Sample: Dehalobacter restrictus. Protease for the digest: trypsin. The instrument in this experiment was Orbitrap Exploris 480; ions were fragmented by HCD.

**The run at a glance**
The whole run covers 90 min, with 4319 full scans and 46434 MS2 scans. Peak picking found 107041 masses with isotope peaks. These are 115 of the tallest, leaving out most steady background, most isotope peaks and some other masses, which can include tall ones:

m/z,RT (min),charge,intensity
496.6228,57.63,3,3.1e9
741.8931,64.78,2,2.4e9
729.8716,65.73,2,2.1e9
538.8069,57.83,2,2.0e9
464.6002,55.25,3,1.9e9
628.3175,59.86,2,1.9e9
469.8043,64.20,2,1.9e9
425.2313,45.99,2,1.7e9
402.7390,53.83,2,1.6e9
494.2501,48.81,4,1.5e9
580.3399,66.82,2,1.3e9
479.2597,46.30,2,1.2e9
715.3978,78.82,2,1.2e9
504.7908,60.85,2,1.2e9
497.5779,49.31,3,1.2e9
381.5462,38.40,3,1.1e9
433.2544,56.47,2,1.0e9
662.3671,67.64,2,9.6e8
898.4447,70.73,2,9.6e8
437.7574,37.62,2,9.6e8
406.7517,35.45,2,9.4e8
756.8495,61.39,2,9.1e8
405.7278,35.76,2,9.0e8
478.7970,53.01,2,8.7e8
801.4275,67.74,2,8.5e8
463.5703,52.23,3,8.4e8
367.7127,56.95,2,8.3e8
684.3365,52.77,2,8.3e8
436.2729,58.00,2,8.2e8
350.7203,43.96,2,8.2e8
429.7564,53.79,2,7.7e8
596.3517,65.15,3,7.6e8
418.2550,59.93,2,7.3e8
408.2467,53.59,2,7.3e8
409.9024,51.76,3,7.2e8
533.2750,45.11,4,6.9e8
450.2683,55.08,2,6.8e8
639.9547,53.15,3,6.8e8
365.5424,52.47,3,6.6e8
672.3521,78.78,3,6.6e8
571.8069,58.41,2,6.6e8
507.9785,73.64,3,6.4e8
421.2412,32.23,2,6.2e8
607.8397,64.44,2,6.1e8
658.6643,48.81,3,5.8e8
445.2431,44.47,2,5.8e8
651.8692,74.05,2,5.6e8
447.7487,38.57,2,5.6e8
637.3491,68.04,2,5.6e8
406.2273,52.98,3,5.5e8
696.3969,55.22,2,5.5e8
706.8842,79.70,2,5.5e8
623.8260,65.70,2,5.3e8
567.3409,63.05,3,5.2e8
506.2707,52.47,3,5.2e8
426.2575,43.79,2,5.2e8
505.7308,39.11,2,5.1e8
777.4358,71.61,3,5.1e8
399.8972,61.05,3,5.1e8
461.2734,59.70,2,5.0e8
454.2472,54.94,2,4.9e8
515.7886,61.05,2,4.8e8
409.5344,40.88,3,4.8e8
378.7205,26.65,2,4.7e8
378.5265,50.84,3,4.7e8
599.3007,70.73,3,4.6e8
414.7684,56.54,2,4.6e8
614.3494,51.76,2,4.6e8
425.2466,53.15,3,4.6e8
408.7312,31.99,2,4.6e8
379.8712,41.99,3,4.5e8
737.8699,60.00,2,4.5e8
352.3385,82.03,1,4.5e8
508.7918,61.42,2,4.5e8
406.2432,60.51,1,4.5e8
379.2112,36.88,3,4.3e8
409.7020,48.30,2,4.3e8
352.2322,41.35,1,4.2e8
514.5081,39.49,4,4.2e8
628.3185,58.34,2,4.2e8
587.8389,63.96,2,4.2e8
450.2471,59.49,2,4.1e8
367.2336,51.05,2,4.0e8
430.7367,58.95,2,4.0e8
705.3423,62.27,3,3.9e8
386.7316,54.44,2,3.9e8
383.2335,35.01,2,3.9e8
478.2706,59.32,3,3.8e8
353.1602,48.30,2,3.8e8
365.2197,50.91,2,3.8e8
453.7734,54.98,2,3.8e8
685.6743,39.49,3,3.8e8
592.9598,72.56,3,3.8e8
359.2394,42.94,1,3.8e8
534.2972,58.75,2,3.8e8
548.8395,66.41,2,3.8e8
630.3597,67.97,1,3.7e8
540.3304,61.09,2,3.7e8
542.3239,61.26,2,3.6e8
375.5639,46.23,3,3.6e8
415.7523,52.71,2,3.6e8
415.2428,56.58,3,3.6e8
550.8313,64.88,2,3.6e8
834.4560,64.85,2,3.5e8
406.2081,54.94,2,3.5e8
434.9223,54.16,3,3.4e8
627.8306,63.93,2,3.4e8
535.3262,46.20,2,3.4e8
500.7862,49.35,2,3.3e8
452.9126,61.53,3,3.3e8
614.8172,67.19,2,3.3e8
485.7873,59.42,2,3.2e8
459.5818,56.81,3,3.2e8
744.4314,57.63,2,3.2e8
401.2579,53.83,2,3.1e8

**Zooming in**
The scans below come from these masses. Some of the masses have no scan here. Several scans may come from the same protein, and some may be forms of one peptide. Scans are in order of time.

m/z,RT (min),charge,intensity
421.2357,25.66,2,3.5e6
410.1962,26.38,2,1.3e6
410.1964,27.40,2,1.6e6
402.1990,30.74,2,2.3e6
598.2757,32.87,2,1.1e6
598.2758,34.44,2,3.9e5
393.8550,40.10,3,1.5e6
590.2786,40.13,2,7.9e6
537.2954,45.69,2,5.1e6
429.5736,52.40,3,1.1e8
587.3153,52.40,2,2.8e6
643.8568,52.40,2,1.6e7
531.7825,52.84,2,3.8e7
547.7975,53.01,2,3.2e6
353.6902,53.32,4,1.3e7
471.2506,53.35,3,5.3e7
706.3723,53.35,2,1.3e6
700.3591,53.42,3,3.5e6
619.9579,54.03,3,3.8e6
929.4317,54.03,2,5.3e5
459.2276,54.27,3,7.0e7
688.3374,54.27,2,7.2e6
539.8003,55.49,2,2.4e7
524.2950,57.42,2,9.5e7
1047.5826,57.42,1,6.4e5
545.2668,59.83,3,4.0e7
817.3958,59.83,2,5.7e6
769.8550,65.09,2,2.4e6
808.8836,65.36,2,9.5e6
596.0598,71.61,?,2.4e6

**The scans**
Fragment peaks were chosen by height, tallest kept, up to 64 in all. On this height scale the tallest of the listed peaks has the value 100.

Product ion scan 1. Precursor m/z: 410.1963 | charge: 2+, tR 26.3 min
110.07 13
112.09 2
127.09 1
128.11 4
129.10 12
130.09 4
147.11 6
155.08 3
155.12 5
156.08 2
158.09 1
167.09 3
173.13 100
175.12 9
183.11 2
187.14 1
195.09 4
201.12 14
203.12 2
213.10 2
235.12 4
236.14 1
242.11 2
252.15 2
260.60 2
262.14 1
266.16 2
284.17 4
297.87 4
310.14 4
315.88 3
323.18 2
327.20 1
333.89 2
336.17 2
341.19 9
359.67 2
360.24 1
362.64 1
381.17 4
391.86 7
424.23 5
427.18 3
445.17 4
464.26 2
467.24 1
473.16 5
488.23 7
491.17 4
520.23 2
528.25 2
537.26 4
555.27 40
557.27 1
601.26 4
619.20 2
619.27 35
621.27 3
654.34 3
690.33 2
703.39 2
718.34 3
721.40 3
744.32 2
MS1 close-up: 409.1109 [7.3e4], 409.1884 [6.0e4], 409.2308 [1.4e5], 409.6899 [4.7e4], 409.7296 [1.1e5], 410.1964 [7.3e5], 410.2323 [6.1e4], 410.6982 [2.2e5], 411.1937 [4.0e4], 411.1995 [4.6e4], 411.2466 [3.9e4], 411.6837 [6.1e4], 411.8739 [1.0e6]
Annotated peaks: y(1) +K (147.11), y(2) +H (284.17), y(3) +G (341.19), y(4) +M(+15.99) (488.23), y(5) +M (619.27), y(5)++ (310.14), y(6) +V (718.34), y(6)++ (359.67), b(2) +TV (201.12), y(1)-H2O (129.10), y(1)-NH3 (130.09), y(2)-H2O (266.16), y(3)-H2O (323.18), y(4)-CH4SO (424.23), y(5)-CH4SO (555.27), y(6)-CH4SO (654.34), b(2)-H2O (183.11), a(2) (173.13), int. GH-CO (167.09), int. GH (195.09), int. MM(+15.99)GH (473.16), imm H (110.07)
Possible peptides:
1) TVMM(+15.99)GHK: 0.98

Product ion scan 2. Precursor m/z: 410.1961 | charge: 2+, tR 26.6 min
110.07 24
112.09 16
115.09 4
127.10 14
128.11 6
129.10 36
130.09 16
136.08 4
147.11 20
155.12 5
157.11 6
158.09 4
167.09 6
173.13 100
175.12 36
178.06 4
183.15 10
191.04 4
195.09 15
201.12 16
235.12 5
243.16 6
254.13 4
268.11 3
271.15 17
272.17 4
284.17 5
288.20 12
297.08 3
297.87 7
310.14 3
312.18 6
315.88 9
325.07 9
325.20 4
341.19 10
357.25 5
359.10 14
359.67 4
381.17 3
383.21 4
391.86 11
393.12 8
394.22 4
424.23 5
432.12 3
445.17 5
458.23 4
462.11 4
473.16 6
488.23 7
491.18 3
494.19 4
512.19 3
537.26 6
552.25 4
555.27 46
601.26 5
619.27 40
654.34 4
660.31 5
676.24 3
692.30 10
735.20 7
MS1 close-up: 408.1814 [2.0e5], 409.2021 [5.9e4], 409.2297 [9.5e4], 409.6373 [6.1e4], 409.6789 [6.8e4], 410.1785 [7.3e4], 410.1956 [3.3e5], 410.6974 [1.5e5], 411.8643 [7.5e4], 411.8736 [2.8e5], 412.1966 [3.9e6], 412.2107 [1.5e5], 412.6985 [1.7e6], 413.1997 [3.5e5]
Same precursor as scan 1 and at about the same time. The peaks in common include that scan's b(2), y(1), y(2), y(3), y(4), y(5), y(5)++ and y(6)++.
Annotated peaks: y(1) +K (147.11), y(2) +H (284.17), y(3) +G (341.19), y(4) +M(+15.99) (488.23), y(5) +M (619.27), y(5)++ (310.14), y(6)++ +V (359.67), b(2) +TV (201.12), y(1)-H2O (129.10), y(1)-NH3 (130.09), y(4)-CH4SO (424.23), y(5)-CH4SO (555.27), y(6)-CH4SO (654.34), a(2) (173.13), int. MM(+15.99)GH (473.16), imm H (110.07)
Possible peptides:
1) TVMM(+15.99)GHK: 0.95

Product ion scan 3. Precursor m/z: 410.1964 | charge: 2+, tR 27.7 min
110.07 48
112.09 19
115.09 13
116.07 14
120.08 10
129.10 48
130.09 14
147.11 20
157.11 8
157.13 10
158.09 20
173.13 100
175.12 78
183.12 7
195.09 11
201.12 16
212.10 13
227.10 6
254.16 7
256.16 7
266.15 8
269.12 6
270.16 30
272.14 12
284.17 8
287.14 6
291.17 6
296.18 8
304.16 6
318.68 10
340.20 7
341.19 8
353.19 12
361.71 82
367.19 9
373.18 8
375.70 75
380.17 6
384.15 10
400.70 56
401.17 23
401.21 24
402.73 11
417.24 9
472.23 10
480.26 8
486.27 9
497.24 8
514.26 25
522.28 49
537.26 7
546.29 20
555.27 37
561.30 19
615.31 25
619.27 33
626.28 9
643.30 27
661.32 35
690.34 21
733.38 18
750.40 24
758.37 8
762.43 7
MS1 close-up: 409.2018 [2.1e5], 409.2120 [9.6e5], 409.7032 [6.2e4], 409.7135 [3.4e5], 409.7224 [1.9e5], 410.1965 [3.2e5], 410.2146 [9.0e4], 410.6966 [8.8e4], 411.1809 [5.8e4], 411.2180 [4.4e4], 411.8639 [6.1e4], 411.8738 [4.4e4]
Same precursor as scan 1. A modification may sit on another residue here, which would move the fragments between the two sites. The peaks in common include that scan's b(2), y(1), y(2), y(3) and y(5).
Annotated peaks: y(1) +K (147.11), y(2) +H (284.17), y(3) +G (341.19), y(4) +M (472.23), y(5) +M(+15.99) (619.27), b(2) +TV (201.12), y(1)-H2O (129.10), y(1)-NH3 (130.09), y(5)-CH4SO (555.27), a(2) (173.13), imm H (110.07)
Possible peptides:
1) TVM(+15.99)MGHK: 0.90
2) TVMM(+15.99)GHK: 0.05

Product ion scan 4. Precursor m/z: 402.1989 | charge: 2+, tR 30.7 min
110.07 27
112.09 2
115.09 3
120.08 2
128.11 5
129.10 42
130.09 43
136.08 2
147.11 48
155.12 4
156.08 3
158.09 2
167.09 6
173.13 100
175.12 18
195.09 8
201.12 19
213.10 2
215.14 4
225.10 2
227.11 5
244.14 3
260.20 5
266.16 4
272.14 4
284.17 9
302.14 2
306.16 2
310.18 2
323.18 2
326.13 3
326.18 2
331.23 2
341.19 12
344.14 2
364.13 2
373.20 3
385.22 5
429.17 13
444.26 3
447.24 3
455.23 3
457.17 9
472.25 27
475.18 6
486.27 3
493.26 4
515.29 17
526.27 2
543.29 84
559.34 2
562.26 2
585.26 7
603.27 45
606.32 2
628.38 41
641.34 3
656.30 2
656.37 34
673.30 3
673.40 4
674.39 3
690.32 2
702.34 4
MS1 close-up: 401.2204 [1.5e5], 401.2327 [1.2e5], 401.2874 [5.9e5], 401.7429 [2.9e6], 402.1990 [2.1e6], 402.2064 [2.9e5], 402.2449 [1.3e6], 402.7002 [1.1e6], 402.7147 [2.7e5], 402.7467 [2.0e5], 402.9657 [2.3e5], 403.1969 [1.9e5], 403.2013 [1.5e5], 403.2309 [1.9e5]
Against scan 2, this peptide measures about 15.99 Da lighter. Recurring here: that scan's b(2), y(1), y(2) and y(3). Shifted by that mass, divided by the ion's charge: that scan's y(5) to 603.27, y(5)++ to 302.14.
Annotated peaks: y(1) +K (147.11), y(2) +H (284.17), y(3) +G (341.19), y(5) +MM (603.27), y(5)++ (302.14), y(6) +V (702.34), b(2) +TV (201.12), y(1)-H2O (129.10), y(1)-NH3 (130.09), y(2)-H2O (266.16), y(3)-H2O (323.18), a(2) (173.13), int. GH-CO (167.09), int. GH (195.09), int. MGH (326.13), int. MMGH (457.17), imm H (110.07)
Possible peptides:
1) TVMMGHK: 0.95
Probable second peptide in the scan: SRVEAIK [z=2] - b(2) (244.14), y(2) (260.20), y(3) (331.23), b(4) (472.25), b(5) (543.29), y(5) (559.34), b(6) (656.37)

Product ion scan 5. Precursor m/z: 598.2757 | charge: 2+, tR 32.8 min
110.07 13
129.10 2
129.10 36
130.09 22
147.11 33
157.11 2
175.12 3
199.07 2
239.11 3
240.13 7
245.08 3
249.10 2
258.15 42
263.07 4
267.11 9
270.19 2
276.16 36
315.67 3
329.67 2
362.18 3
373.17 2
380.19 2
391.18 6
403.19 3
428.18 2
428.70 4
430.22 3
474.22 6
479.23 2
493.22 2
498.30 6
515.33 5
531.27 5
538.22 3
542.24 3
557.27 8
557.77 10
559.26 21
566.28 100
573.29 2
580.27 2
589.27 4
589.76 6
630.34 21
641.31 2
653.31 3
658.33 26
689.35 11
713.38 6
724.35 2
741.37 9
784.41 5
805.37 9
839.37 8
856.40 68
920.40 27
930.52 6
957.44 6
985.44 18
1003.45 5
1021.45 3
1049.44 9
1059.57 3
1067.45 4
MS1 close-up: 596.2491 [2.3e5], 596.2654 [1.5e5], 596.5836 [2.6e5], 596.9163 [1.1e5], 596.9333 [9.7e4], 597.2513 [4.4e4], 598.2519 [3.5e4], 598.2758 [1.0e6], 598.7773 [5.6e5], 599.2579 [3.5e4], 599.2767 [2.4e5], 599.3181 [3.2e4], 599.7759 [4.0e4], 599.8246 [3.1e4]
Annotated peaks: y(1) +K (147.11), y(2) +E (276.16), y(3) +D (391.18), y(4) +M(+15.99) (538.22), b(2) +RL (270.19), b(3) +C(+57.02) (430.22), b(4) +E (559.26), b(5) +V (658.33), b(5)++ (329.67), b(6) +M(+15.99) (805.37), b(6)++ (403.19), b(7) +D (920.40), b(8) +E (1049.44), y(1)-H2O (129.10), y(1)-NH3 (130.09), y(2)-H2O (258.15), y(3)-H2O (373.17), y(4)-CH4SO (474.22), y(5)-CH4SO (573.29), b(4)-NH3 (542.24), b(5)-NH3 (641.31), b(6)-CH4SO (741.37), b(7)-CH4SO (856.40), b(8)-CH4SO (985.44), a(4) (531.27), a(5) (630.34), a(8) (1021.45), p-CH4SO++ (566.28), p-H2O++ (589.27), p-NH3++ (589.76)
Possible peptides:
1) RLC(+57.02)EVM(+15.99)DEK: 0.99

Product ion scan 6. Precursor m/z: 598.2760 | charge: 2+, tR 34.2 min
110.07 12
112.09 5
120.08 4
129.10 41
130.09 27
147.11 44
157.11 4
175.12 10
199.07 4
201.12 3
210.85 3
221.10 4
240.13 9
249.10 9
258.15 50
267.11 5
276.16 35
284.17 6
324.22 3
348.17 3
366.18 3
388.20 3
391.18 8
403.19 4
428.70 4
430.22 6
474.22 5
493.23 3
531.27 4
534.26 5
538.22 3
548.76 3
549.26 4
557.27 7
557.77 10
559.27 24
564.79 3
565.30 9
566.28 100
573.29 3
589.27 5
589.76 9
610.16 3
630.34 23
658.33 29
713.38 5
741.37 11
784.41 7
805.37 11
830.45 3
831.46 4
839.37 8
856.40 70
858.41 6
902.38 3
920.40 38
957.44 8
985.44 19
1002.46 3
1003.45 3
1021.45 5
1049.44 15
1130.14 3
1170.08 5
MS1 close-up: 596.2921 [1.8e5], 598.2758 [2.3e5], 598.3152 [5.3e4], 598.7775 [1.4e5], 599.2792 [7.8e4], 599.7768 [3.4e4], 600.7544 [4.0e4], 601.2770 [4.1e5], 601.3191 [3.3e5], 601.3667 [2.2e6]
The same precursor as scan 5. Recurring here: scan 5's b(6), b(6)++, b(7), b(8), y(1), y(2), y(3) and y(4).
Annotated peaks: y(1) +K (147.11), y(2) +E (276.16), y(3) +D (391.18), y(4) +M(+15.99) (538.22), b(3) +RLC(+57.02) (430.22), b(4) +E (559.27), b(5) +V (658.33), b(6) +M(+15.99) (805.37), b(6)++ (403.19), b(7) +D (920.40), b(8) +E (1049.44), y(1)-H2O (129.10), y(1)-NH3 (130.09), y(2)-H2O (258.15), y(4)-CH4SO (474.22), y(5)-CH4SO (573.29), b(6)-CH4SO (741.37), b(7)-CH4SO (856.40), b(8)-CH4SO (985.44), a(4) (531.27), a(5) (630.34), a(8) (1021.45), p-CH4SO++ (566.28), p-H2O++ (589.27), p-NH3++ (589.76), imm R-NH3 (112.09)
Possible peptides:
1) RLC(+57.02)EVM(+15.99)DEK: 0.99

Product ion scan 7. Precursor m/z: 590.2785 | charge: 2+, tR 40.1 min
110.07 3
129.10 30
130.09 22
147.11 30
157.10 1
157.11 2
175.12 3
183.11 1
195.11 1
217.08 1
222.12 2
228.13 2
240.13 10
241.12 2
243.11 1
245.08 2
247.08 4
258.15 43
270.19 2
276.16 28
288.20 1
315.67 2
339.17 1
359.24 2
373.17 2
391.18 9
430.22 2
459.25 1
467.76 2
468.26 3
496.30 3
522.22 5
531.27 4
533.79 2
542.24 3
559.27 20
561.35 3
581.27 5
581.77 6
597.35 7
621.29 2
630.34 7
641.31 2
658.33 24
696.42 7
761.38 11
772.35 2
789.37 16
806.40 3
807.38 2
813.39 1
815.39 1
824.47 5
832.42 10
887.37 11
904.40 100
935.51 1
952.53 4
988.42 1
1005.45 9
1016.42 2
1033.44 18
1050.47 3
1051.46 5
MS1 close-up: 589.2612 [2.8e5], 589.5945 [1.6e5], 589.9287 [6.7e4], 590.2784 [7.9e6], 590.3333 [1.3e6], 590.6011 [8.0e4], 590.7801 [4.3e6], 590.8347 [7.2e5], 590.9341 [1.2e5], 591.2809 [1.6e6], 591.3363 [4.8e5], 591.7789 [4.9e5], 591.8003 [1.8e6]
Against scan 5, this peptide measures about 15.99 Da lighter. The peaks in common include that scan's b(2), b(3), b(4), b(5), y(1), y(2) and y(3). Shifted by that mass: scan 5's b(6) to 789.37, b(7) to 904.40, b(8) to 1033.44, y(4) to 522.22.
Annotated peaks: y(1) +K (147.11), y(2) +E (276.16), y(3) +D (391.18), y(4) +M (522.22), y(5) +V (621.29), b(2) +RL (270.19), b(3) +C(+57.02) (430.22), b(4) +E (559.27), b(5) +V (658.33), b(6) +M (789.37), b(7) +D (904.40), b(8) +E (1033.44), y(1)-H2O (129.10), y(1)-NH3 (130.09), y(2)-H2O (258.15), y(3)-H2O (373.17), b(4)-NH3 (542.24), b(5)-NH3 (641.31), b(6)-NH3 (772.35), b(7)-NH3 (887.37), b(8)-NH3 (1016.42), a(4) (531.27), a(5) (630.34), a(6) (761.38), a(8) (1005.45), p-H2O++ (581.27), p-NH3++ (581.77), int. DE-CO (217.08), int. DE (245.08), int. MD (247.08)
Possible peptides:
1) RLC(+57.02)EVMDEK: 0.99
Probable second peptide in the scan: LNQQVTHALR [z=2] - y(1) (175.12), b(2) (228.13), y(2) (288.20), y(3) (359.24), y(4) (496.30), y(5) (597.35), y(6) (696.42), y(7) (824.47), y(8) (952.53)

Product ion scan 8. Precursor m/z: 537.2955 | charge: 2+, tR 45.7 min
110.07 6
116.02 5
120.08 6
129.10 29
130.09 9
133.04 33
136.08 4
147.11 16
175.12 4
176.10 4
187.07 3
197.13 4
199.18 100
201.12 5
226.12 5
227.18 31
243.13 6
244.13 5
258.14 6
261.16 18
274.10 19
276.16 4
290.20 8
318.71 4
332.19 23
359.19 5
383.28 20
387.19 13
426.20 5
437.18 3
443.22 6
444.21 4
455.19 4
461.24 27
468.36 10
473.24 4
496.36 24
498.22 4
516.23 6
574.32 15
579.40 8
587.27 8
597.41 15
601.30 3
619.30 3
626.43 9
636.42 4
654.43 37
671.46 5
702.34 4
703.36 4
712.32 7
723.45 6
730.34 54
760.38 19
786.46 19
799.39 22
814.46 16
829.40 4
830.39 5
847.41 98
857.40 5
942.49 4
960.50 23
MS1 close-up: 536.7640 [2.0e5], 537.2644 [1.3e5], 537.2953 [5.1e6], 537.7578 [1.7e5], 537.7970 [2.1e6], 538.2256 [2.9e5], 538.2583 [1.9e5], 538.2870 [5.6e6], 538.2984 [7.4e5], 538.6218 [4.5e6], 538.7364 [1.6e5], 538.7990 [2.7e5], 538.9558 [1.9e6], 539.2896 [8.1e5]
Annotated peaks: y(1) +K (147.11), y(2) +N (261.16), y(3) +A (332.19), y(4) +E (461.24), y(5) +I (574.32), y(6) +E (703.36), y(7) +G (760.38), y(8) +S (847.41), y(9) +L (960.50), b(2) +IL (227.18), y(1)-H2O (129.10), y(1)-NH3 (130.09), y(2)-NH3 (244.13), y(4)-H2O (443.22), y(4)-NH3 (444.21), y(8)-H2O (829.40), y(8)-NH3 (830.39), y(9)-H2O (942.49), a(2) (199.18), int. GE (187.07), int. LS (201.12), int. EI (243.13), int. LSG (258.14), int. SGE (274.10), int. LSGE (387.19)
Possible peptides:
1) ILSGEIEANK: 0.99

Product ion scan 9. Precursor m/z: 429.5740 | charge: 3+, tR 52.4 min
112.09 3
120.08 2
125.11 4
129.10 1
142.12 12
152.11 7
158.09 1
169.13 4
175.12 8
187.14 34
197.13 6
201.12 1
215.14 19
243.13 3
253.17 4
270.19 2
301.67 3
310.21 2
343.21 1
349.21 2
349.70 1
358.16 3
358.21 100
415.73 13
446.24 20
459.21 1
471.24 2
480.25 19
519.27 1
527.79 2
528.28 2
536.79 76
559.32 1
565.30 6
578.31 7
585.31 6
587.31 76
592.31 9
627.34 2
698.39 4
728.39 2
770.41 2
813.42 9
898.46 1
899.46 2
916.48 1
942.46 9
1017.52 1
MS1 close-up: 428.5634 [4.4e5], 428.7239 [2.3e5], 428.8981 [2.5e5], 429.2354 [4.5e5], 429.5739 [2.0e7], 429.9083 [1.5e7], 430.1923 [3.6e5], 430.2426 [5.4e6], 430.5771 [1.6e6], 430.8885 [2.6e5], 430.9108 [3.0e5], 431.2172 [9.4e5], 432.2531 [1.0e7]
Annotated peaks: y(1) +R (175.12), y(4) +PSS (446.24), y(5)++ +R (301.67), y(6)++ +I (358.21), y(7)++ +D (415.73), y(8)++ +E (480.25), y(9)++ +L (536.79), y(10)++ +T (587.31), b(2) +LT (215.14), y(1)-NH3 (158.09), y(5)-NH3 (585.31), y(6)-NH3 (698.39), y(6)-H2O++ (349.21), y(6)-NH3++ (349.70), y(7)-NH3 (813.42), y(8)-NH3 (942.46), y(8)-H2O++ (471.24), y(9)-H2O++ (527.79), y(9)-NH3++ (528.28), y(10)-H2O++ (578.31), b(2)-H2O (197.13), b(3)-H2O (310.21), a(2) (187.14), int. LE (243.13), int. IR (270.19), int. LED (358.16), int. TLED (459.21), imm R-NH3 (112.09)
Possible peptides:
1) LTLEDIRPSSR: 0.99

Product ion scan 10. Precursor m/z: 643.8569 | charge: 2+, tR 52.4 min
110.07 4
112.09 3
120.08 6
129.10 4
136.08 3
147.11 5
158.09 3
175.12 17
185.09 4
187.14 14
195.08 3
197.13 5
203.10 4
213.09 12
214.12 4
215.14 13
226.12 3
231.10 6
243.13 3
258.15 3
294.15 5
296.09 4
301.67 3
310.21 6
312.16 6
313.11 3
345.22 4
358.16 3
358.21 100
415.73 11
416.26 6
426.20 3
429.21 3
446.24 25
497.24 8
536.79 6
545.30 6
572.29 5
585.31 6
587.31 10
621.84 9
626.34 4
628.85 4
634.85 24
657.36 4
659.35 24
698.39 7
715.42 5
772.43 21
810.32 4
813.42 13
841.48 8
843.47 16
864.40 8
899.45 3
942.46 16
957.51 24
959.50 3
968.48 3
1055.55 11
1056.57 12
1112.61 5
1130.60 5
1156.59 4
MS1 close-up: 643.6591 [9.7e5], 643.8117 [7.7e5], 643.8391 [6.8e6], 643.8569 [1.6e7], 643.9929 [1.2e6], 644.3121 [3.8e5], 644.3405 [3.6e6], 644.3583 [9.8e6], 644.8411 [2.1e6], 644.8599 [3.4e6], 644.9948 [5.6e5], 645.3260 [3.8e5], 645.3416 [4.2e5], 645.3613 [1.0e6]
The same neutral mass as scan 9, in a different charge state and at about the same time. The peaks in common include that scan's b(2), y(1), y(4), y(5)++, y(6)++, y(7)++, y(9)++ and y(10)++.
Annotated peaks: y(1) +R (175.12), y(4) +PSS (446.24), y(5)++ +R (301.67), y(6) +I (715.42), y(6)++ (358.21), y(7)++ +D (415.73), y(9)++ +LE (536.79), y(10)++ +T (587.31), b(2) +LT (215.14), b(5) +LED (572.29), b(7) +IR (841.48), y(1)-NH3 (158.09), y(4)-NH3 (429.21), y(5)-NH3 (585.31), y(6)-NH3 (698.39), y(7)-NH3 (813.42), y(8)-NH3 (942.46), y(9)-NH3 (1055.55), y(10)-NH3 (1156.59), b(2)-H2O (197.13), b(3)-H2O (310.21), a(2) (187.14), p-H2O++ (634.85), int. PS (185.09), int. LE (243.13), int. LED (358.16), imm R-NH3 (112.09)
Possible peptides:
1) LTLEDIRPSSR: 0.99
Probable second peptide in the scan: ETVNALNEAGLR [z=2] - b(2) (231.10), y(3) (345.22), y(4) (416.26), y(5) (545.30), y(6) (659.35), y(7) (772.43), y(8) (843.47), y(9) (957.51)

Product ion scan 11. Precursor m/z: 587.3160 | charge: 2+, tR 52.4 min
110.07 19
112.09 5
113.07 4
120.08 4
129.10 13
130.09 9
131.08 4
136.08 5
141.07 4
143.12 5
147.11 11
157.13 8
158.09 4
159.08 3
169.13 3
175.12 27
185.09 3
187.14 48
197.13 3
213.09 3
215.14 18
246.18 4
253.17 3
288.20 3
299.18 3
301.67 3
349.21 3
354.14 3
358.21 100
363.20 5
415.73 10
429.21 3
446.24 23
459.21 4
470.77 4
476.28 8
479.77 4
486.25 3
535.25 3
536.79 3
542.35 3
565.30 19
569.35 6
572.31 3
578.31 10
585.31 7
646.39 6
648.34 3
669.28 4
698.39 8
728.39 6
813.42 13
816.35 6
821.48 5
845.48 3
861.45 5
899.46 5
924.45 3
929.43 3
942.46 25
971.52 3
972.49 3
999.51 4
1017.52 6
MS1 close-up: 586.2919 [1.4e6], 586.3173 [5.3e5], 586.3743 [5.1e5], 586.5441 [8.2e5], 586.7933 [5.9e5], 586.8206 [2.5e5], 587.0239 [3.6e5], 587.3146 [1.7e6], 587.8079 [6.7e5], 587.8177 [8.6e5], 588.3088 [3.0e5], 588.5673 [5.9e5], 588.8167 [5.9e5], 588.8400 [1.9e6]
Compared with scan 10, this peptide measures about 113.08 Da lighter. The two peak together, so the shorter may have broken off the longer in the ion source. Recurring here: that scan's y(1), y(4), y(5)++, y(6)++, y(7)++ and y(9)++. Shifted by that mass: that scan's b(5) to 459.21 (b(4) here), b(7) to 728.39 (b(6) here).
Annotated peaks: y(1) +R (175.12), y(4) +PSS (446.24), y(5)++ +R (301.67), y(6)++ +I (358.21), y(7)++ +D (415.73), y(9)++ +LE (536.79), b(2) +TL (215.14), b(4) +ED (459.21), b(6) +IR (728.39), b(9) +PSS (999.51), y(1)-NH3 (158.09), y(4)-NH3 (429.21), y(5)-NH3 (585.31), y(6)-NH3 (698.39), y(6)-H2O++ (349.21), y(7)-NH3 (813.42), y(8)-NH3 (942.46), b(2)-H2O (197.13), a(2) (187.14), a(9) (971.52), p-H2O++ (578.31), int. PS (185.09), imm R-NH3 (112.09)
Possible peptides:
1) TLEDIRPSSR: 0.99

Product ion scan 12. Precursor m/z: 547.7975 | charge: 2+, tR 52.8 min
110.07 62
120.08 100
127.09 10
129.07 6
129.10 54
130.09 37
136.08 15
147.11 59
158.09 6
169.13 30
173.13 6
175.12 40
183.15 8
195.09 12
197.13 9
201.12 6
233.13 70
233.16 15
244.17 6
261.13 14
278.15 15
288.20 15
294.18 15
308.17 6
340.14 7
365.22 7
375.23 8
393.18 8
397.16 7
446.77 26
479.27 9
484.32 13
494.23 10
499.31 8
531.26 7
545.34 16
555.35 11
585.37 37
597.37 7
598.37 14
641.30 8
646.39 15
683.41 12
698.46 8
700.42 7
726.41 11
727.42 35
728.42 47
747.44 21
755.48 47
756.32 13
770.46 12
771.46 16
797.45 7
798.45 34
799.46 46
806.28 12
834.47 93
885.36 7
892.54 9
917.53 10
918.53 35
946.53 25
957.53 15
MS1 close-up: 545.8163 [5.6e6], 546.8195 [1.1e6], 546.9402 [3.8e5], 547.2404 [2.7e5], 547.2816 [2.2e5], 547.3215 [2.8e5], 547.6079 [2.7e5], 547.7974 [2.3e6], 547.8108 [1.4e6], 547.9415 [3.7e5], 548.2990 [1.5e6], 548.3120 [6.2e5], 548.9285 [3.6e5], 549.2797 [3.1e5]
Annotated peaks: y(1) +R (175.12), y(2) +L (288.20), y(3) +S (375.23), y(5) +GI (545.34), y(6) +T (646.39), y(7) +T (747.44), y(8) +S (834.47), b(2) +M(+15.99)I (261.13), y(1)-NH3 (158.09), y(7)-H2O++ (365.22), b(2)-CH4SO (197.13), a(2) (233.13)
Possible peptides:
1) M(+15.99)ISTTGISLR: 0.99
Probable second peptide in the scan: AMHGLPVTIR [z=2] - b(3) (340.14), b(4) (397.16), y(5) (585.37), y(7) (755.48), y(8) (892.54)

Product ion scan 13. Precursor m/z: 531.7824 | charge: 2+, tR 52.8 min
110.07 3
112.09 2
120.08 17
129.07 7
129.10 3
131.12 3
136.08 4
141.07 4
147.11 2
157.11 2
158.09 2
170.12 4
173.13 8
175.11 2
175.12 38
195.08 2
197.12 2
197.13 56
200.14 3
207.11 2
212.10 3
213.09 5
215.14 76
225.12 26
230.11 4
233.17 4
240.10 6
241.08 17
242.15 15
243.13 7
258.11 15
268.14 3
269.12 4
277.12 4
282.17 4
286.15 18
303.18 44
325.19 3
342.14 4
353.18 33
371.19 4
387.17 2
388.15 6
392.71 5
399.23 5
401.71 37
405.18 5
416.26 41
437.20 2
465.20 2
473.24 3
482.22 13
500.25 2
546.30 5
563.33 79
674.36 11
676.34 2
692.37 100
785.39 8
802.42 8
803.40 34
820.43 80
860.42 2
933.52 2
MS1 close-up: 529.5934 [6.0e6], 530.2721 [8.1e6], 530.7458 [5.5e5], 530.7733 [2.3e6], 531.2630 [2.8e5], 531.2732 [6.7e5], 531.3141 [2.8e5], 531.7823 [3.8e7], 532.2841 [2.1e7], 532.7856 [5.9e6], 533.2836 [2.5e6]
Annotated peaks: y(1) +R (175.12), y(2) +Q (303.18), y(3) +I (416.26), y(4) +F (563.33), y(4)++ (282.17), y(5) +E (692.37), y(6) +Q (820.43), y(7) +L (933.52), b(2) +EL (243.13), b(3) +Q (371.19), y(1)-H2O (157.11), y(1)-NH3 (158.09), y(2)-NH3 (286.15), y(3)-NH3 (399.23), y(4)-NH3 (546.30), y(5)-H2O (674.36), y(6)-H2O (802.42), y(6)-NH3 (803.40), y(6)-H2O++ (401.71), b(2)-H2O (225.12), b(3)-H2O (353.18), b(4)-H2O (482.22), a(2) (215.14), int. QE-CO (230.11), int. QE-H2O (240.10), int. LQ (242.15), int. QE (258.11), int. EF (277.12), int. QEF-H2O (387.17), int. QEF (405.18), imm R-NH3 (112.09), imm F (120.08)
Possible peptides:
1) ELQEFIQR: 0.99

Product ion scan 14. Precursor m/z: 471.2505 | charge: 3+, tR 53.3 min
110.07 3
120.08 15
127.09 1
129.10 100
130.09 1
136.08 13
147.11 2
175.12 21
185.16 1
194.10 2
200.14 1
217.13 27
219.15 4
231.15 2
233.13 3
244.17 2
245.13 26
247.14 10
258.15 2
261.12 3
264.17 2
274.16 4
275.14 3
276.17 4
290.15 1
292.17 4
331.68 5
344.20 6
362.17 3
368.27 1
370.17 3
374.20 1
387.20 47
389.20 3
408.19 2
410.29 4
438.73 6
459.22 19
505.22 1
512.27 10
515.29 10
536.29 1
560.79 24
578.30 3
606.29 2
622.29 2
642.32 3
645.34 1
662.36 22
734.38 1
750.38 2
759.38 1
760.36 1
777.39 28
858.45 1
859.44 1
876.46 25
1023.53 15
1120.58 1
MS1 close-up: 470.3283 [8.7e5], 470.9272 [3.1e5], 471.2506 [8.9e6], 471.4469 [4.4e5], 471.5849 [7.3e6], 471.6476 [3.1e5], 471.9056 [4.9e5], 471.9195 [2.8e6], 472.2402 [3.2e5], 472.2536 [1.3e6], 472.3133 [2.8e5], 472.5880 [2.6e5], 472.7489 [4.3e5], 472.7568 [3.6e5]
Annotated peaks: y(1) +R (175.12), y(2) +D (290.15), y(3) +P (387.20), y(3)++ (194.10), y(4) +K (515.29), y(4)++ (258.15), y(5) +F (662.36), y(5)++ (331.68), y(6) +D (777.39), y(6)++ (389.20), y(7) +V (876.46), y(7)++ (438.73), y(8) +F (1023.53), y(8)++ (512.27), y(9) +P (1120.58), y(9)++ (560.79), y(9)+++ (374.20), y(10)++ +Y (642.32), b(2) +KY (292.17), b(4) +PF (536.29), b(6) +VD (750.38), y(3)-NH3 (370.17), y(5)-NH3 (645.34), y(6)-H2O (759.38), y(6)-NH3 (760.36), y(7)-H2O (858.45), y(7)-NH3 (859.44), b(2)-H2O (274.16), b(2)-NH3 (275.14), a(2) (264.17), int. PF-CO (217.13), int. FV-CO (219.15), int. YP-CO (233.13), int. PF (245.13), int. FV (247.14), int. YP (261.12), int. FK (276.17), int. PFV (344.20), int. FVD (362.17), int. YPF (408.19), int. PFVD (459.22), int. PFVDF (606.29), int. PFVDFK (734.38), imm F (120.08), imm Y (136.08)
Possible peptides:
1) KYPFVDFKPDR: 0.99

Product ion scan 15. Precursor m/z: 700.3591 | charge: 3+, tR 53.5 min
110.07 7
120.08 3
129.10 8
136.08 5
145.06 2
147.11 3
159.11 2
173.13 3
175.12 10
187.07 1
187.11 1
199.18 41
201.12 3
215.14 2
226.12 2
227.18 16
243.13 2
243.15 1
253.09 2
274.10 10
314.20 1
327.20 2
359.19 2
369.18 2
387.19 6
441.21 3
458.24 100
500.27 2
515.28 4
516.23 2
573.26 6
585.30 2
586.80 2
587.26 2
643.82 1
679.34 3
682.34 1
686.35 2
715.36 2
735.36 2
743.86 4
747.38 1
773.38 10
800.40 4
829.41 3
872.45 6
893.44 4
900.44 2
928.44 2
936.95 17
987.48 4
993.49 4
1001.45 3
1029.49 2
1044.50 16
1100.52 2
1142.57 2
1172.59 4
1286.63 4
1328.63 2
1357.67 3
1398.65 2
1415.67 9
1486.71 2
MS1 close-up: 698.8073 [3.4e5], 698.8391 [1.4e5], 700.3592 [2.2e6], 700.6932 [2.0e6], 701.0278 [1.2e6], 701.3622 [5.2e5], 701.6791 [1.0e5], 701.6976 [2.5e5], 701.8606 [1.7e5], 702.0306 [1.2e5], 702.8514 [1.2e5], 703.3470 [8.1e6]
Against scan 8, this peptide measures about 1025.48 Da heavier. Shared peaks include scan 8's b(2). Shifted by that mass: that scan's y(1) to 1172.59 (y(11) here), y(2) to 1286.63 (y(12) here), y(3) to 1357.67 (y(13) here), y(4) to 1486.71 (y(14) here).
Annotated peaks: y(1) +R (175.12), y(4) +PGE (458.24), y(5) +D (573.26), y(6) +I (686.35), y(7) +S (773.38), y(8) +V (872.45), y(9) +D (987.48), y(10) +G (1044.50), y(11) +K (1172.59), y(11)++ (586.80), y(12) +N (1286.63), y(12)++ (643.82), y(13) +A (1357.67), y(13)++ (679.34), y(14) +E (1486.71), y(14)++ (743.86), y(15)++ +I (800.40), y(17)++ +GE (893.44), y(18)++ +S (936.95), y(19)++ +L (993.49), b(2) +IL (227.18), b(3) +S (314.20), b(5) +GE (500.27), y(4)-NH3 (441.21), y(18)-NH3++ (928.44), a(2) (199.18), int. SG (145.06), int. VS-CO (159.11), int. LS-CO (173.13), int. GE (187.07), int. VS (187.11), int. LS (201.12), int. EI-CO (215.14), int. EI (243.13), int. SGE (274.10), int. LSGE (387.19)
Possible peptides:
1) ILSGEIEANKGDVSIDPGER: 0.99

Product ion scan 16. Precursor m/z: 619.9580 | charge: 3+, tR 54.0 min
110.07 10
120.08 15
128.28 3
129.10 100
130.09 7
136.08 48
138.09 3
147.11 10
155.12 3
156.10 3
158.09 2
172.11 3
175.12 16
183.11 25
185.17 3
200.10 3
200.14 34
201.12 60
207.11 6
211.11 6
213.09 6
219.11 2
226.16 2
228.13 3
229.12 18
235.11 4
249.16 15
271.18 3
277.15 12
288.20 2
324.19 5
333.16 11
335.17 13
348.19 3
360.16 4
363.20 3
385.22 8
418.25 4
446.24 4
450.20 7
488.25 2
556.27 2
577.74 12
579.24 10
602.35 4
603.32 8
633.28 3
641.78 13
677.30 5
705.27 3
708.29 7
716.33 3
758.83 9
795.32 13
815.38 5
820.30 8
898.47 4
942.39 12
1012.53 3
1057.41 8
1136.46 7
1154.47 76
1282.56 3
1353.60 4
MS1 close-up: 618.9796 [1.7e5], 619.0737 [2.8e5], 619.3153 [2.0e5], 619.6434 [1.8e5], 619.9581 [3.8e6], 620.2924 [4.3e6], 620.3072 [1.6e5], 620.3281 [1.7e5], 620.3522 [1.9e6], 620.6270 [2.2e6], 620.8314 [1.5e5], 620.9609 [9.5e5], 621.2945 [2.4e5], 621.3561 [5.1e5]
Annotated peaks: y(1) +K (147.11), y(3) +GM (335.17), y(4) +D (450.20), y(5) +E (579.24), y(6) +E (708.29), y(7) +S (795.32), y(8) +F (942.39), y(9) +D (1057.41), y(10) +P (1154.47), y(10)++ (577.74), y(11) +K (1282.56), y(11)++ (641.78), y(12) +A (1353.60), y(12)++ (677.30), y(13)++ +Y (758.83), y(14)++ +L (815.38), b(2) +EV (229.12), y(1)-H2O (129.10), y(1)-NH3 (130.09), y(10)-H2O (1136.46), y(11)-NH3++ (633.28), b(2)-H2O (211.11), b(3)-H2O (324.19), b(8)-H2O (898.47), a(2) (201.12), int. AK (200.14), int. YA-CO (207.11), int. PD (213.09), int. KP (226.16), int. YA (235.11), int. LY-CO (249.16), int. LY (277.15), int. LYA (348.19), int. PDF (360.16), int. YAK (363.20), int. KPDF (488.25), int. PDFSEE (705.27), imm F (120.08), imm Y (136.08)
Possible peptides:
1) EVLYAKPDFSEEDGMK: 0.99

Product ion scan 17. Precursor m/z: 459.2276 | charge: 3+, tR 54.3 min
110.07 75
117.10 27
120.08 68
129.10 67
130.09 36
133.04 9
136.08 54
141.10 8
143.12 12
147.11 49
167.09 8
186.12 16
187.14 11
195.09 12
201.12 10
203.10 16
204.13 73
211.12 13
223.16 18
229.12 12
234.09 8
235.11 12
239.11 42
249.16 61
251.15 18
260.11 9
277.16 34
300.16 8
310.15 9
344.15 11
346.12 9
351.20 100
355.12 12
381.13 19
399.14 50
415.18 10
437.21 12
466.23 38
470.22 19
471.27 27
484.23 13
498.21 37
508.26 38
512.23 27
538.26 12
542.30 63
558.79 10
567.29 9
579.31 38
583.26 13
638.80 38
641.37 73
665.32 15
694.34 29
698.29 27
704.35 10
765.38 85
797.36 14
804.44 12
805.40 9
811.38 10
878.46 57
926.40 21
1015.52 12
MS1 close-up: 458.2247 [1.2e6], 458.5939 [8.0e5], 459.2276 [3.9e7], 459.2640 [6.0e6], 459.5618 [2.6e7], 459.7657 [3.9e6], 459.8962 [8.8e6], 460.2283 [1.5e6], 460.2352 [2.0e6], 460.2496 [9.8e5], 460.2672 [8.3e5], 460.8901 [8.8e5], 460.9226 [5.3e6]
Annotated peaks: y(1) +K (147.11), y(2) +G (204.13), y(3) +F (351.20), y(4) +D (466.23), y(5) +I (579.31), y(6) +D (694.34), y(7) +A (765.38), y(8) +I (878.46), y(9) +H (1015.52), y(9)++ (508.26), y(10)++ +T (558.79), y(11)++ +C(+57.02) (638.80), b(2) +VC(+57.02) (260.11), b(4) +TH (498.21), b(7) +IAD (797.36), y(1)-H2O (129.10), y(1)-NH3 (130.09), y(2)-H2O (186.12), a(4) (470.22), int. DI-CO (201.12), int. TH-CO (211.12), int. HI-CO (223.16), int. DI (229.12), int. TH (239.11), int. HI (251.15), int. IAD (300.16), int. DID (344.15), int. C(+57.02)TH-H2O (381.13), int. C(+57.02)TH (399.14), int. ADID (415.18), int. HIAD (437.21), int. C(+57.02)THI (512.23), imm H (110.07), imm F (120.08), imm C(cam) (133.04)
Possible peptides:
1) VC(+57.02)THIADIDFGK: 0.99

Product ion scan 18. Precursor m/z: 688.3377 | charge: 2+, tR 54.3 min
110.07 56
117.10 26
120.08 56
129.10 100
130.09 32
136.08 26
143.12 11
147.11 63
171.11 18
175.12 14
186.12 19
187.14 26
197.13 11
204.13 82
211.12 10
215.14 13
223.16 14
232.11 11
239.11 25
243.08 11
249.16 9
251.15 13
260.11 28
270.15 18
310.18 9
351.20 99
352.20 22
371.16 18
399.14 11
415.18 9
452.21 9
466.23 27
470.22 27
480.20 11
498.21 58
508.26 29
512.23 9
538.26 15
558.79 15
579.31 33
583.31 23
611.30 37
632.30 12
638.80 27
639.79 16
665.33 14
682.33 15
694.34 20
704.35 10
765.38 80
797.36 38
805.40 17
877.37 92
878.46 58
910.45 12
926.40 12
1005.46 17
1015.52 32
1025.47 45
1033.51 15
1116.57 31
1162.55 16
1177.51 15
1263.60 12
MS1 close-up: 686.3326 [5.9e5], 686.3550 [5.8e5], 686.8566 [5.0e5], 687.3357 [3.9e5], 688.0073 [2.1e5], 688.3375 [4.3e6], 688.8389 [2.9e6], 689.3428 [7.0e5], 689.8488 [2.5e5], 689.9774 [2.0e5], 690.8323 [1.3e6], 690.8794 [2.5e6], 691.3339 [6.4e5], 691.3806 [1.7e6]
The same neutral mass as scan 17, at another charge and at about the same time. Recurring here: that scan's y(5), y(6), y(7), y(8), y(9), y(9)++, y(10)++ and y(11)++.
Annotated peaks: y(1) +K (147.11), y(2) +G (204.13), y(3) +F (351.20), y(4) +D (466.23), y(5) +I (579.31), y(6) +D (694.34), y(7) +A (765.38), y(8) +I (878.46), y(9) +H (1015.52), y(9)++ (508.26), y(10) +T (1116.57), y(10)++ (558.79), y(11)++ +C(+57.02) (638.80), b(2) +VC(+57.02) (260.11), b(4) +TH (498.21), b(5) +I (611.30), b(6) +A (682.33), b(7) +D (797.36), b(8) +I (910.45), b(9) +D (1025.47), y(1)-H2O (129.10), y(1)-NH3 (130.09), y(2)-H2O (186.12), b(4)-H2O (480.20), a(2) (232.11), a(4) (470.22), a(5) (583.31), int. TH-CO (211.12), int. HI-CO (223.16), int. TH (239.11), int. HI (251.15), int. C(+57.02)TH (399.14), int. ADID (415.18), int. C(+57.02)THI (512.23), imm H (110.07), imm F (120.08)
Possible peptides:
1) VC(+57.02)THIADIDFGK: 0.99
Probable second peptide in the scan: ITEDITHAWYK [z=2] - b(2) (215.14), y(2) (310.18), y(5) (704.35), y(6) (805.40), y(8) (1033.51), y(9) (1162.55), y(10) (1263.60)

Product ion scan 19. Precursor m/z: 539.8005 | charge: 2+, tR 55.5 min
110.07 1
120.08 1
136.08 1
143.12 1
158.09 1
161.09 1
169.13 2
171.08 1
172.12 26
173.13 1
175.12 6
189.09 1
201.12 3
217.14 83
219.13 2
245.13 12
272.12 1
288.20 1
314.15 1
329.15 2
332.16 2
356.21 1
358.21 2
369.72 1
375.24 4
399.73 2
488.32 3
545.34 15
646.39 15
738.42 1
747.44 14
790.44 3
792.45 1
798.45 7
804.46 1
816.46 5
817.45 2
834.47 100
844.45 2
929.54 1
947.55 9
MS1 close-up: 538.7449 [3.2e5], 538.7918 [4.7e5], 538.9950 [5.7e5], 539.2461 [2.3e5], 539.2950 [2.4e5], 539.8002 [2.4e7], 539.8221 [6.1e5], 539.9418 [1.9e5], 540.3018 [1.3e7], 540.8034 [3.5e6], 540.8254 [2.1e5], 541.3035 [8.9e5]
Relative to scan 12, the neutral mass is about 15.99 Da lighter. Shared peaks include scan 12's y(1), y(2), y(3), y(5), y(6), y(7) and y(8). Moved by the same mass: that scan's b(2) to 245.13.
Annotated peaks: y(1) +R (175.12), y(2) +L (288.20), y(3) +S (375.24), y(4) +I (488.32), y(5) +G (545.34), y(6) +T (646.39), y(7) +T (747.44), y(8) +S (834.47), y(9) +I (947.55), b(2) +MI (245.13), b(3) +S (332.16), y(1)-NH3 (158.09), y(3)-NH3 (358.21), y(8)-H2O (816.46), y(8)-NH3 (817.45), y(9)-H2O (929.54), b(3)-H2O (314.15), a(2) (217.14), int. ST-CO (161.09), int. ST-H2O (171.08), int. IS-CO (173.13), int. ST (189.09), int. IS (201.12)
Possible peptides:
1) MISTTGISLR: 0.99

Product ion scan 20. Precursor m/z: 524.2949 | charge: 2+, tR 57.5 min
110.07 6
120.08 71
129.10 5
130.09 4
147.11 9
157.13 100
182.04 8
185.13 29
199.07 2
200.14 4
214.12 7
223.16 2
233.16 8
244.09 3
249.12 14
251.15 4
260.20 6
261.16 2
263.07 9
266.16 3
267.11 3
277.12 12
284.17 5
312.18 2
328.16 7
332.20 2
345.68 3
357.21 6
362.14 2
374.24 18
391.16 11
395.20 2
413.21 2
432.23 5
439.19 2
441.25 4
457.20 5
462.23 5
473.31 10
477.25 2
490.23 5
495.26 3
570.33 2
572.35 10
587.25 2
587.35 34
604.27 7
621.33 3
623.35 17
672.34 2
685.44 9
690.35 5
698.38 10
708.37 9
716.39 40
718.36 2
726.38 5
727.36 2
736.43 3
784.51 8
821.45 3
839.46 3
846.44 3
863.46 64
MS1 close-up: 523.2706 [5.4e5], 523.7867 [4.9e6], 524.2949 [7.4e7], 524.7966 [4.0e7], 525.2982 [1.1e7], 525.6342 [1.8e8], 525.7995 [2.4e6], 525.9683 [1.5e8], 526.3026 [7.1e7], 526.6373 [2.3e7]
Annotated peaks: y(1) +K (147.11), y(2) +I (260.20), y(3) +N (374.24), y(4) +V (473.31), y(5) +N (587.35), y(6) +E (716.39), y(7) +F (863.46), y(7)++ (432.23), b(2) +AL (185.13), b(3) +F (332.20), y(1)-H2O (129.10), y(1)-NH3 (130.09), y(3)-NH3 (357.21), y(5)-NH3 (570.33), y(6)-H2O (698.38), y(7)-NH3 (846.44), a(2) (157.13), int. NV (214.12), int. LF-CO (233.16), int. EN (244.09), int. FE-CO (249.12), int. LF (261.16), int. FE (277.12), int. NVN (328.16), int. FEN (391.16), int. NVNI (441.25), int. ENVN (457.20), int. FENV (490.23), imm F (120.08)
Possible peptides:
1) ALFENVNIK: 0.99
Probable second peptide in the scan: DM(+15.99)VIGQVLR [z=2] - b(2) (263.07), b(3) (362.14), y(5) (572.35), y(6) (685.44), y(7) (784.51)

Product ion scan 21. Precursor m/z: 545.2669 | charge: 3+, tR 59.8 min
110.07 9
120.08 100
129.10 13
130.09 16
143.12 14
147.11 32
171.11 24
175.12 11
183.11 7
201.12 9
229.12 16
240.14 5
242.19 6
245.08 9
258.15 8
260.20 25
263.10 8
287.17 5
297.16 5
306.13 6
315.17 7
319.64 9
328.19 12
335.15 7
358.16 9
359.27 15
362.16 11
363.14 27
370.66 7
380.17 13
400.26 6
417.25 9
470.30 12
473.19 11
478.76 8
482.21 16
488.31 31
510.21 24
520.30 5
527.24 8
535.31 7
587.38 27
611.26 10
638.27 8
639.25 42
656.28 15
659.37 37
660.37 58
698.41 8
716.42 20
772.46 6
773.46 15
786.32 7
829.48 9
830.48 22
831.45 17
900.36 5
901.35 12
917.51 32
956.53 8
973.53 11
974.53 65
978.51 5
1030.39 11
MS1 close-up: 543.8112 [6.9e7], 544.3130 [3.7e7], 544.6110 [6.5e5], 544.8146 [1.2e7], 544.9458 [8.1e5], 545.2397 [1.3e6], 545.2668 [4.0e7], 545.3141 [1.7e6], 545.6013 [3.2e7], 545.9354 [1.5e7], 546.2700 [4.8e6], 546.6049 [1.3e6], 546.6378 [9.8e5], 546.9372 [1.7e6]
Annotated peaks: y(1) +K (147.11), y(2) +L (260.20), y(3) +V (359.27), y(4) +E (488.31), y(5) +V (587.38), y(6) +E (716.42), y(7) +D (831.45), y(8) +F (978.51), b(3) +QNH (380.17), b(4) +F (527.24), b(5) +E (656.28), b(10)++ (638.27), y(1)-H2O (129.10), y(1)-NH3 (130.09), y(2)-H2O (242.19), y(4)-H2O (470.30), y(6)-H2O (698.41), b(3)-H2O (362.16), b(3)-NH3 (363.14), b(4)-NH3 (510.21), b(5)-NH3 (639.25), b(5)-H2O++ (319.64), b(6)-NH3 (786.32), b(7)-H2O (900.36), b(7)-NH3 (901.35), b(8)-NH3 (1030.39), int. EV-CO (201.12), int. EV (229.12), int. DE (245.08), int. FD (263.10), int. VEV (328.19), int. EVE (358.16), int. DEVE (473.19), imm H (110.07), imm F (120.08)
Possible peptides:
1) QNHFEFDEVEVLK: 0.99
Probable second peptide in the scan: LGSGLLELER [z=2] - b(2) (171.11), y(1) (175.12), b(3) (258.15), b(4) (315.17), y(3) (417.25), y(5) (659.37), y(6) (772.46), y(7) (829.48), y(9) (973.53)

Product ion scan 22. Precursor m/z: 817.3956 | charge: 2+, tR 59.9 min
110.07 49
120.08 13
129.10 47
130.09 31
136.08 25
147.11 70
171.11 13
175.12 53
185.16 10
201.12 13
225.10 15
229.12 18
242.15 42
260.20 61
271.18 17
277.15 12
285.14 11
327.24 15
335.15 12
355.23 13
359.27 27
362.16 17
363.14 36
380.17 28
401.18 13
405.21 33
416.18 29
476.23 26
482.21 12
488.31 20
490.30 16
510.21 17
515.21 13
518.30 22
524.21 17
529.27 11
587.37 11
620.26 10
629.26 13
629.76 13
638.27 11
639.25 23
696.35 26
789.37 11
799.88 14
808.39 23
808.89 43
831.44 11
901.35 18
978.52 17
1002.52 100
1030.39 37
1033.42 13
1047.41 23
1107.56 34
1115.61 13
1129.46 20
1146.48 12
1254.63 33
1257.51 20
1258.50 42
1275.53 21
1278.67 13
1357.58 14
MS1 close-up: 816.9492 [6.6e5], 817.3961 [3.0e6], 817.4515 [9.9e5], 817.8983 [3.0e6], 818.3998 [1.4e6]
The same neutral mass as scan 21, in a different charge state and at about the same time. Shared peaks include scan 21's b(10)++, y(1), y(2), y(3), y(4), y(5), y(7) and y(8).
Annotated peaks: y(1) +K (147.11), y(2) +L (260.20), y(3) +V (359.27), y(4) +E (488.31), y(5) +V (587.37), y(7) +DE (831.44), y(8) +F (978.52), y(9) +E (1107.56), y(10) +F (1254.63), y(11)++ +H (696.35), b(3) +QNH (380.17), b(8) (1047.41), b(8)++ (524.21), b(9) +V (1146.48), b(10) +E (1275.53), b(10)++ (638.27), y(1)-H2O (129.10), y(1)-NH3 (130.09), b(2)-H2O (225.10), b(3)-H2O (362.16), b(3)-NH3 (363.14), b(4)-NH3 (510.21), b(5)-NH3 (639.25), b(7)-NH3 (901.35), b(8)-NH3 (1030.39), b(8)-H2O++ (515.21), b(9)-NH3 (1129.46), b(10)-H2O (1257.51), b(10)-NH3 (1258.50), b(10)-H2O++ (629.26), b(11)-NH3 (1357.58), p-H2O++ (808.39), p-NH3++ (808.89), int. EV-CO (201.12), int. EV (229.12), int. HF (285.14), imm H (110.07), imm F (120.08), b(10)-H2O++ 13C (629.76)
Possible peptides:
1) QNHFEFDEVEVLK: 0.99

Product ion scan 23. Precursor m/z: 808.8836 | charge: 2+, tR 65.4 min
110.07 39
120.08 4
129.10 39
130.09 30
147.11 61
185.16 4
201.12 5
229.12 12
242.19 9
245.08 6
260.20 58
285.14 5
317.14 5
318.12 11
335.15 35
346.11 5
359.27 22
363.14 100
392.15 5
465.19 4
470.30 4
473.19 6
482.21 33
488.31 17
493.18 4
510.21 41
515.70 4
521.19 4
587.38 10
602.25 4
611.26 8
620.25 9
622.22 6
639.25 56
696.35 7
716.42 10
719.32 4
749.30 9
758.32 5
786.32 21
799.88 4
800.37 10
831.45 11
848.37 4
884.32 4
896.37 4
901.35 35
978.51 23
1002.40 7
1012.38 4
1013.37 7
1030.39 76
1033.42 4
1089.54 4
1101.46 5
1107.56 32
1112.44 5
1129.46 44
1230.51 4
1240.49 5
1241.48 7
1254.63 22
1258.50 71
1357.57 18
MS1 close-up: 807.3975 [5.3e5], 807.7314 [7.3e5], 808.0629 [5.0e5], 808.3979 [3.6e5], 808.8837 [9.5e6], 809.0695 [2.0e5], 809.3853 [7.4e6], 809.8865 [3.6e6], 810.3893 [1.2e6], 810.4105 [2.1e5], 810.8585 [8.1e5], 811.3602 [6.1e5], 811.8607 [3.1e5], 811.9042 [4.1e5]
Relative to scan 22, the neutral mass is about 17.02 Da lighter. The peaks in common include that scan's y(3), y(4), y(5), y(7), y(8), y(9), y(10) and y(11)++. Moved by the same mass, divided by the ion's charge: scan 22's b(3) to 363.14, b(8) to 1030.39, b(8)++ to 515.70, b(9) to 1129.46, b(10) to 1258.50.
Annotated peaks: y(1) +K (147.11), y(2) +L (260.20), y(3) +V (359.27), y(4) +E (488.31), y(5) +V (587.38), y(6) +E (716.42), y(7) +D (831.45), y(8) +F (978.51), y(9) +E (1107.56), y(10) +F (1254.63), y(11)++ +H (696.35), b(3) +(-17.03)-QNH (363.14), b(4) +F (510.21), b(5) +E (639.25), b(6) +F (786.32), b(7) +D (901.35), b(8) +E (1030.39), b(8)++ (515.70), b(9) +V (1129.46), b(10) +E (1258.50), b(11) +V (1357.57), y(1)-H2O (129.10), y(1)-NH3 (130.09), y(2)-H2O (242.19), y(4)-H2O (470.30), y(9)-H2O (1089.54), b(3)-NH3 (346.11), b(4)-NH3 (493.18), b(5)-NH3 (622.22), b(7)-NH3 (884.32), b(8)-H2O (1012.38), b(8)-NH3 (1013.37), b(9)-NH3 (1112.44), b(10)-H2O (1240.49), b(10)-NH3 (1241.48), a(3) (335.15), a(4) (482.21), a(5) (611.26), a(6) (758.32), a(8) (1002.40), a(9) (1101.46), a(10) (1230.51), p-H2O++ (799.88), p-NH3++ (800.37), int. EV-CO (201.12), int. EV (229.12), int. DE (245.08), int. HF (285.14), int. EFD (392.15), int. DEVE (473.19), int. EFDE (521.19), imm H (110.07), imm F (120.08)
Possible peptides:
1) (-17.03)-QNHFEFDEVEVLK: 0.99

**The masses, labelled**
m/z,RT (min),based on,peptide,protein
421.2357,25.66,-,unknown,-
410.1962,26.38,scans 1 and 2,TVMM(+15.99)GHK,ATP-binding cassette domain-containing protein (A0A857DH07)
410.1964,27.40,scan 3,TVM(+15.99)MGHK (site uncertain),ATP-binding cassette domain-containing protein (A0A857DH07)
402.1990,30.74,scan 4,TVMMGHK,ATP-binding cassette domain-containing protein (A0A857DH07)
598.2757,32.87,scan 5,RLC(+57.02)EVM(+15.99)DEK,ATP-binding cassette domain-containing protein (A0A857DH07)
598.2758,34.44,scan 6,RLC(+57.02)EVM(+15.99)DEK,ATP-binding cassette domain-containing protein (A0A857DH07)
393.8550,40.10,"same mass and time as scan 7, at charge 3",RLC(+57.02)EVMDEK,ATP-binding cassette domain-containing protein (A0A857DH07)
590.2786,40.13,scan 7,RLC(+57.02)EVMDEK,ATP-binding cassette domain-containing protein (A0A857DH07)
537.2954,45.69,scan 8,ILSGEIEANK,ATP-binding cassette domain-containing protein (A0A857DH07)
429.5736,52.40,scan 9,LTLEDIRPSSR,ATP-binding cassette domain-containing protein (A0A857DH07)
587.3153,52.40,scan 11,TLEDIRPSSR,ATP-binding cassette domain-containing protein (A0A857DH07)
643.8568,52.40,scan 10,LTLEDIRPSSR,ATP-binding cassette domain-containing protein (A0A857DH07)
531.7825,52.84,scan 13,ELQEFIQR,ATP-binding cassette domain-containing protein (A0A857DH07)
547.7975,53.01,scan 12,M(+15.99)ISTTGISLR,ATP-binding cassette domain-containing protein (A0A857DH07)
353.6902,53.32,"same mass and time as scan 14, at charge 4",KYPFVDFKPDR,ATP-binding cassette domain-containing protein (A0A857DH07)
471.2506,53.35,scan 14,KYPFVDFKPDR,ATP-binding cassette domain-containing protein (A0A857DH07)
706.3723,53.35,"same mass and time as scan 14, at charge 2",KYPFVDFKPDR,ATP-binding cassette domain-containing protein (A0A857DH07)
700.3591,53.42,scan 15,ILSGEIEANKGDVSIDPGER,ATP-binding cassette domain-containing protein (A0A857DH07)
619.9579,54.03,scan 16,EVLYAKPDFSEEDGMK,ATP-binding cassette domain-containing protein (A0A857DH07)
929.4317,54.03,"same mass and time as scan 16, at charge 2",EVLYAKPDFSEEDGMK,ATP-binding cassette domain-containing protein (A0A857DH07)
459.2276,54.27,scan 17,VC(+57.02)THIADIDFGK,ATP-binding cassette domain-containing protein (A0A857DH07)
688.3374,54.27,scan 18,VC(+57.02)THIADIDFGK,ATP-binding cassette domain-containing protein (A0A857DH07)
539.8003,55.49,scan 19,MISTTGISLR,ATP-binding cassette domain-containing protein (A0A857DH07)
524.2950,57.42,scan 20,ALFENVNIK,ATP-binding cassette domain-containing protein (A0A857DH07)
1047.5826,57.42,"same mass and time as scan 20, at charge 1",ALFENVNIK,ATP-binding cassette domain-containing protein (A0A857DH07)
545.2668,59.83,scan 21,QNHFEFDEVEVLK,ATP-binding cassette domain-containing protein (A0A857DH07)
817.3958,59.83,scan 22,QNHFEFDEVEVLK,ATP-binding cassette domain-containing protein (A0A857DH07)
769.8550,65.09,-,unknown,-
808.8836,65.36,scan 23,(-17.03)-QNHFEFDEVEVLK,ATP-binding cassette domain-containing protein (A0A857DH07)
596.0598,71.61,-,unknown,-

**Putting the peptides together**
- Scans 1, 2, 3, 4, 5, 6, 7, 8, 9, 10, 11, 12, 13, 14, 15, 16, 17, 18, 19, 20, 21, 22 and 23: 13 peptides of ATP-binding cassette domain-containing protein (GQ588_08185, A0A857DH07). These scans cover residues 1-10, 15-23, 46-65, 71-115, 218-229, 264-271 and 292-313 of its 539 residues.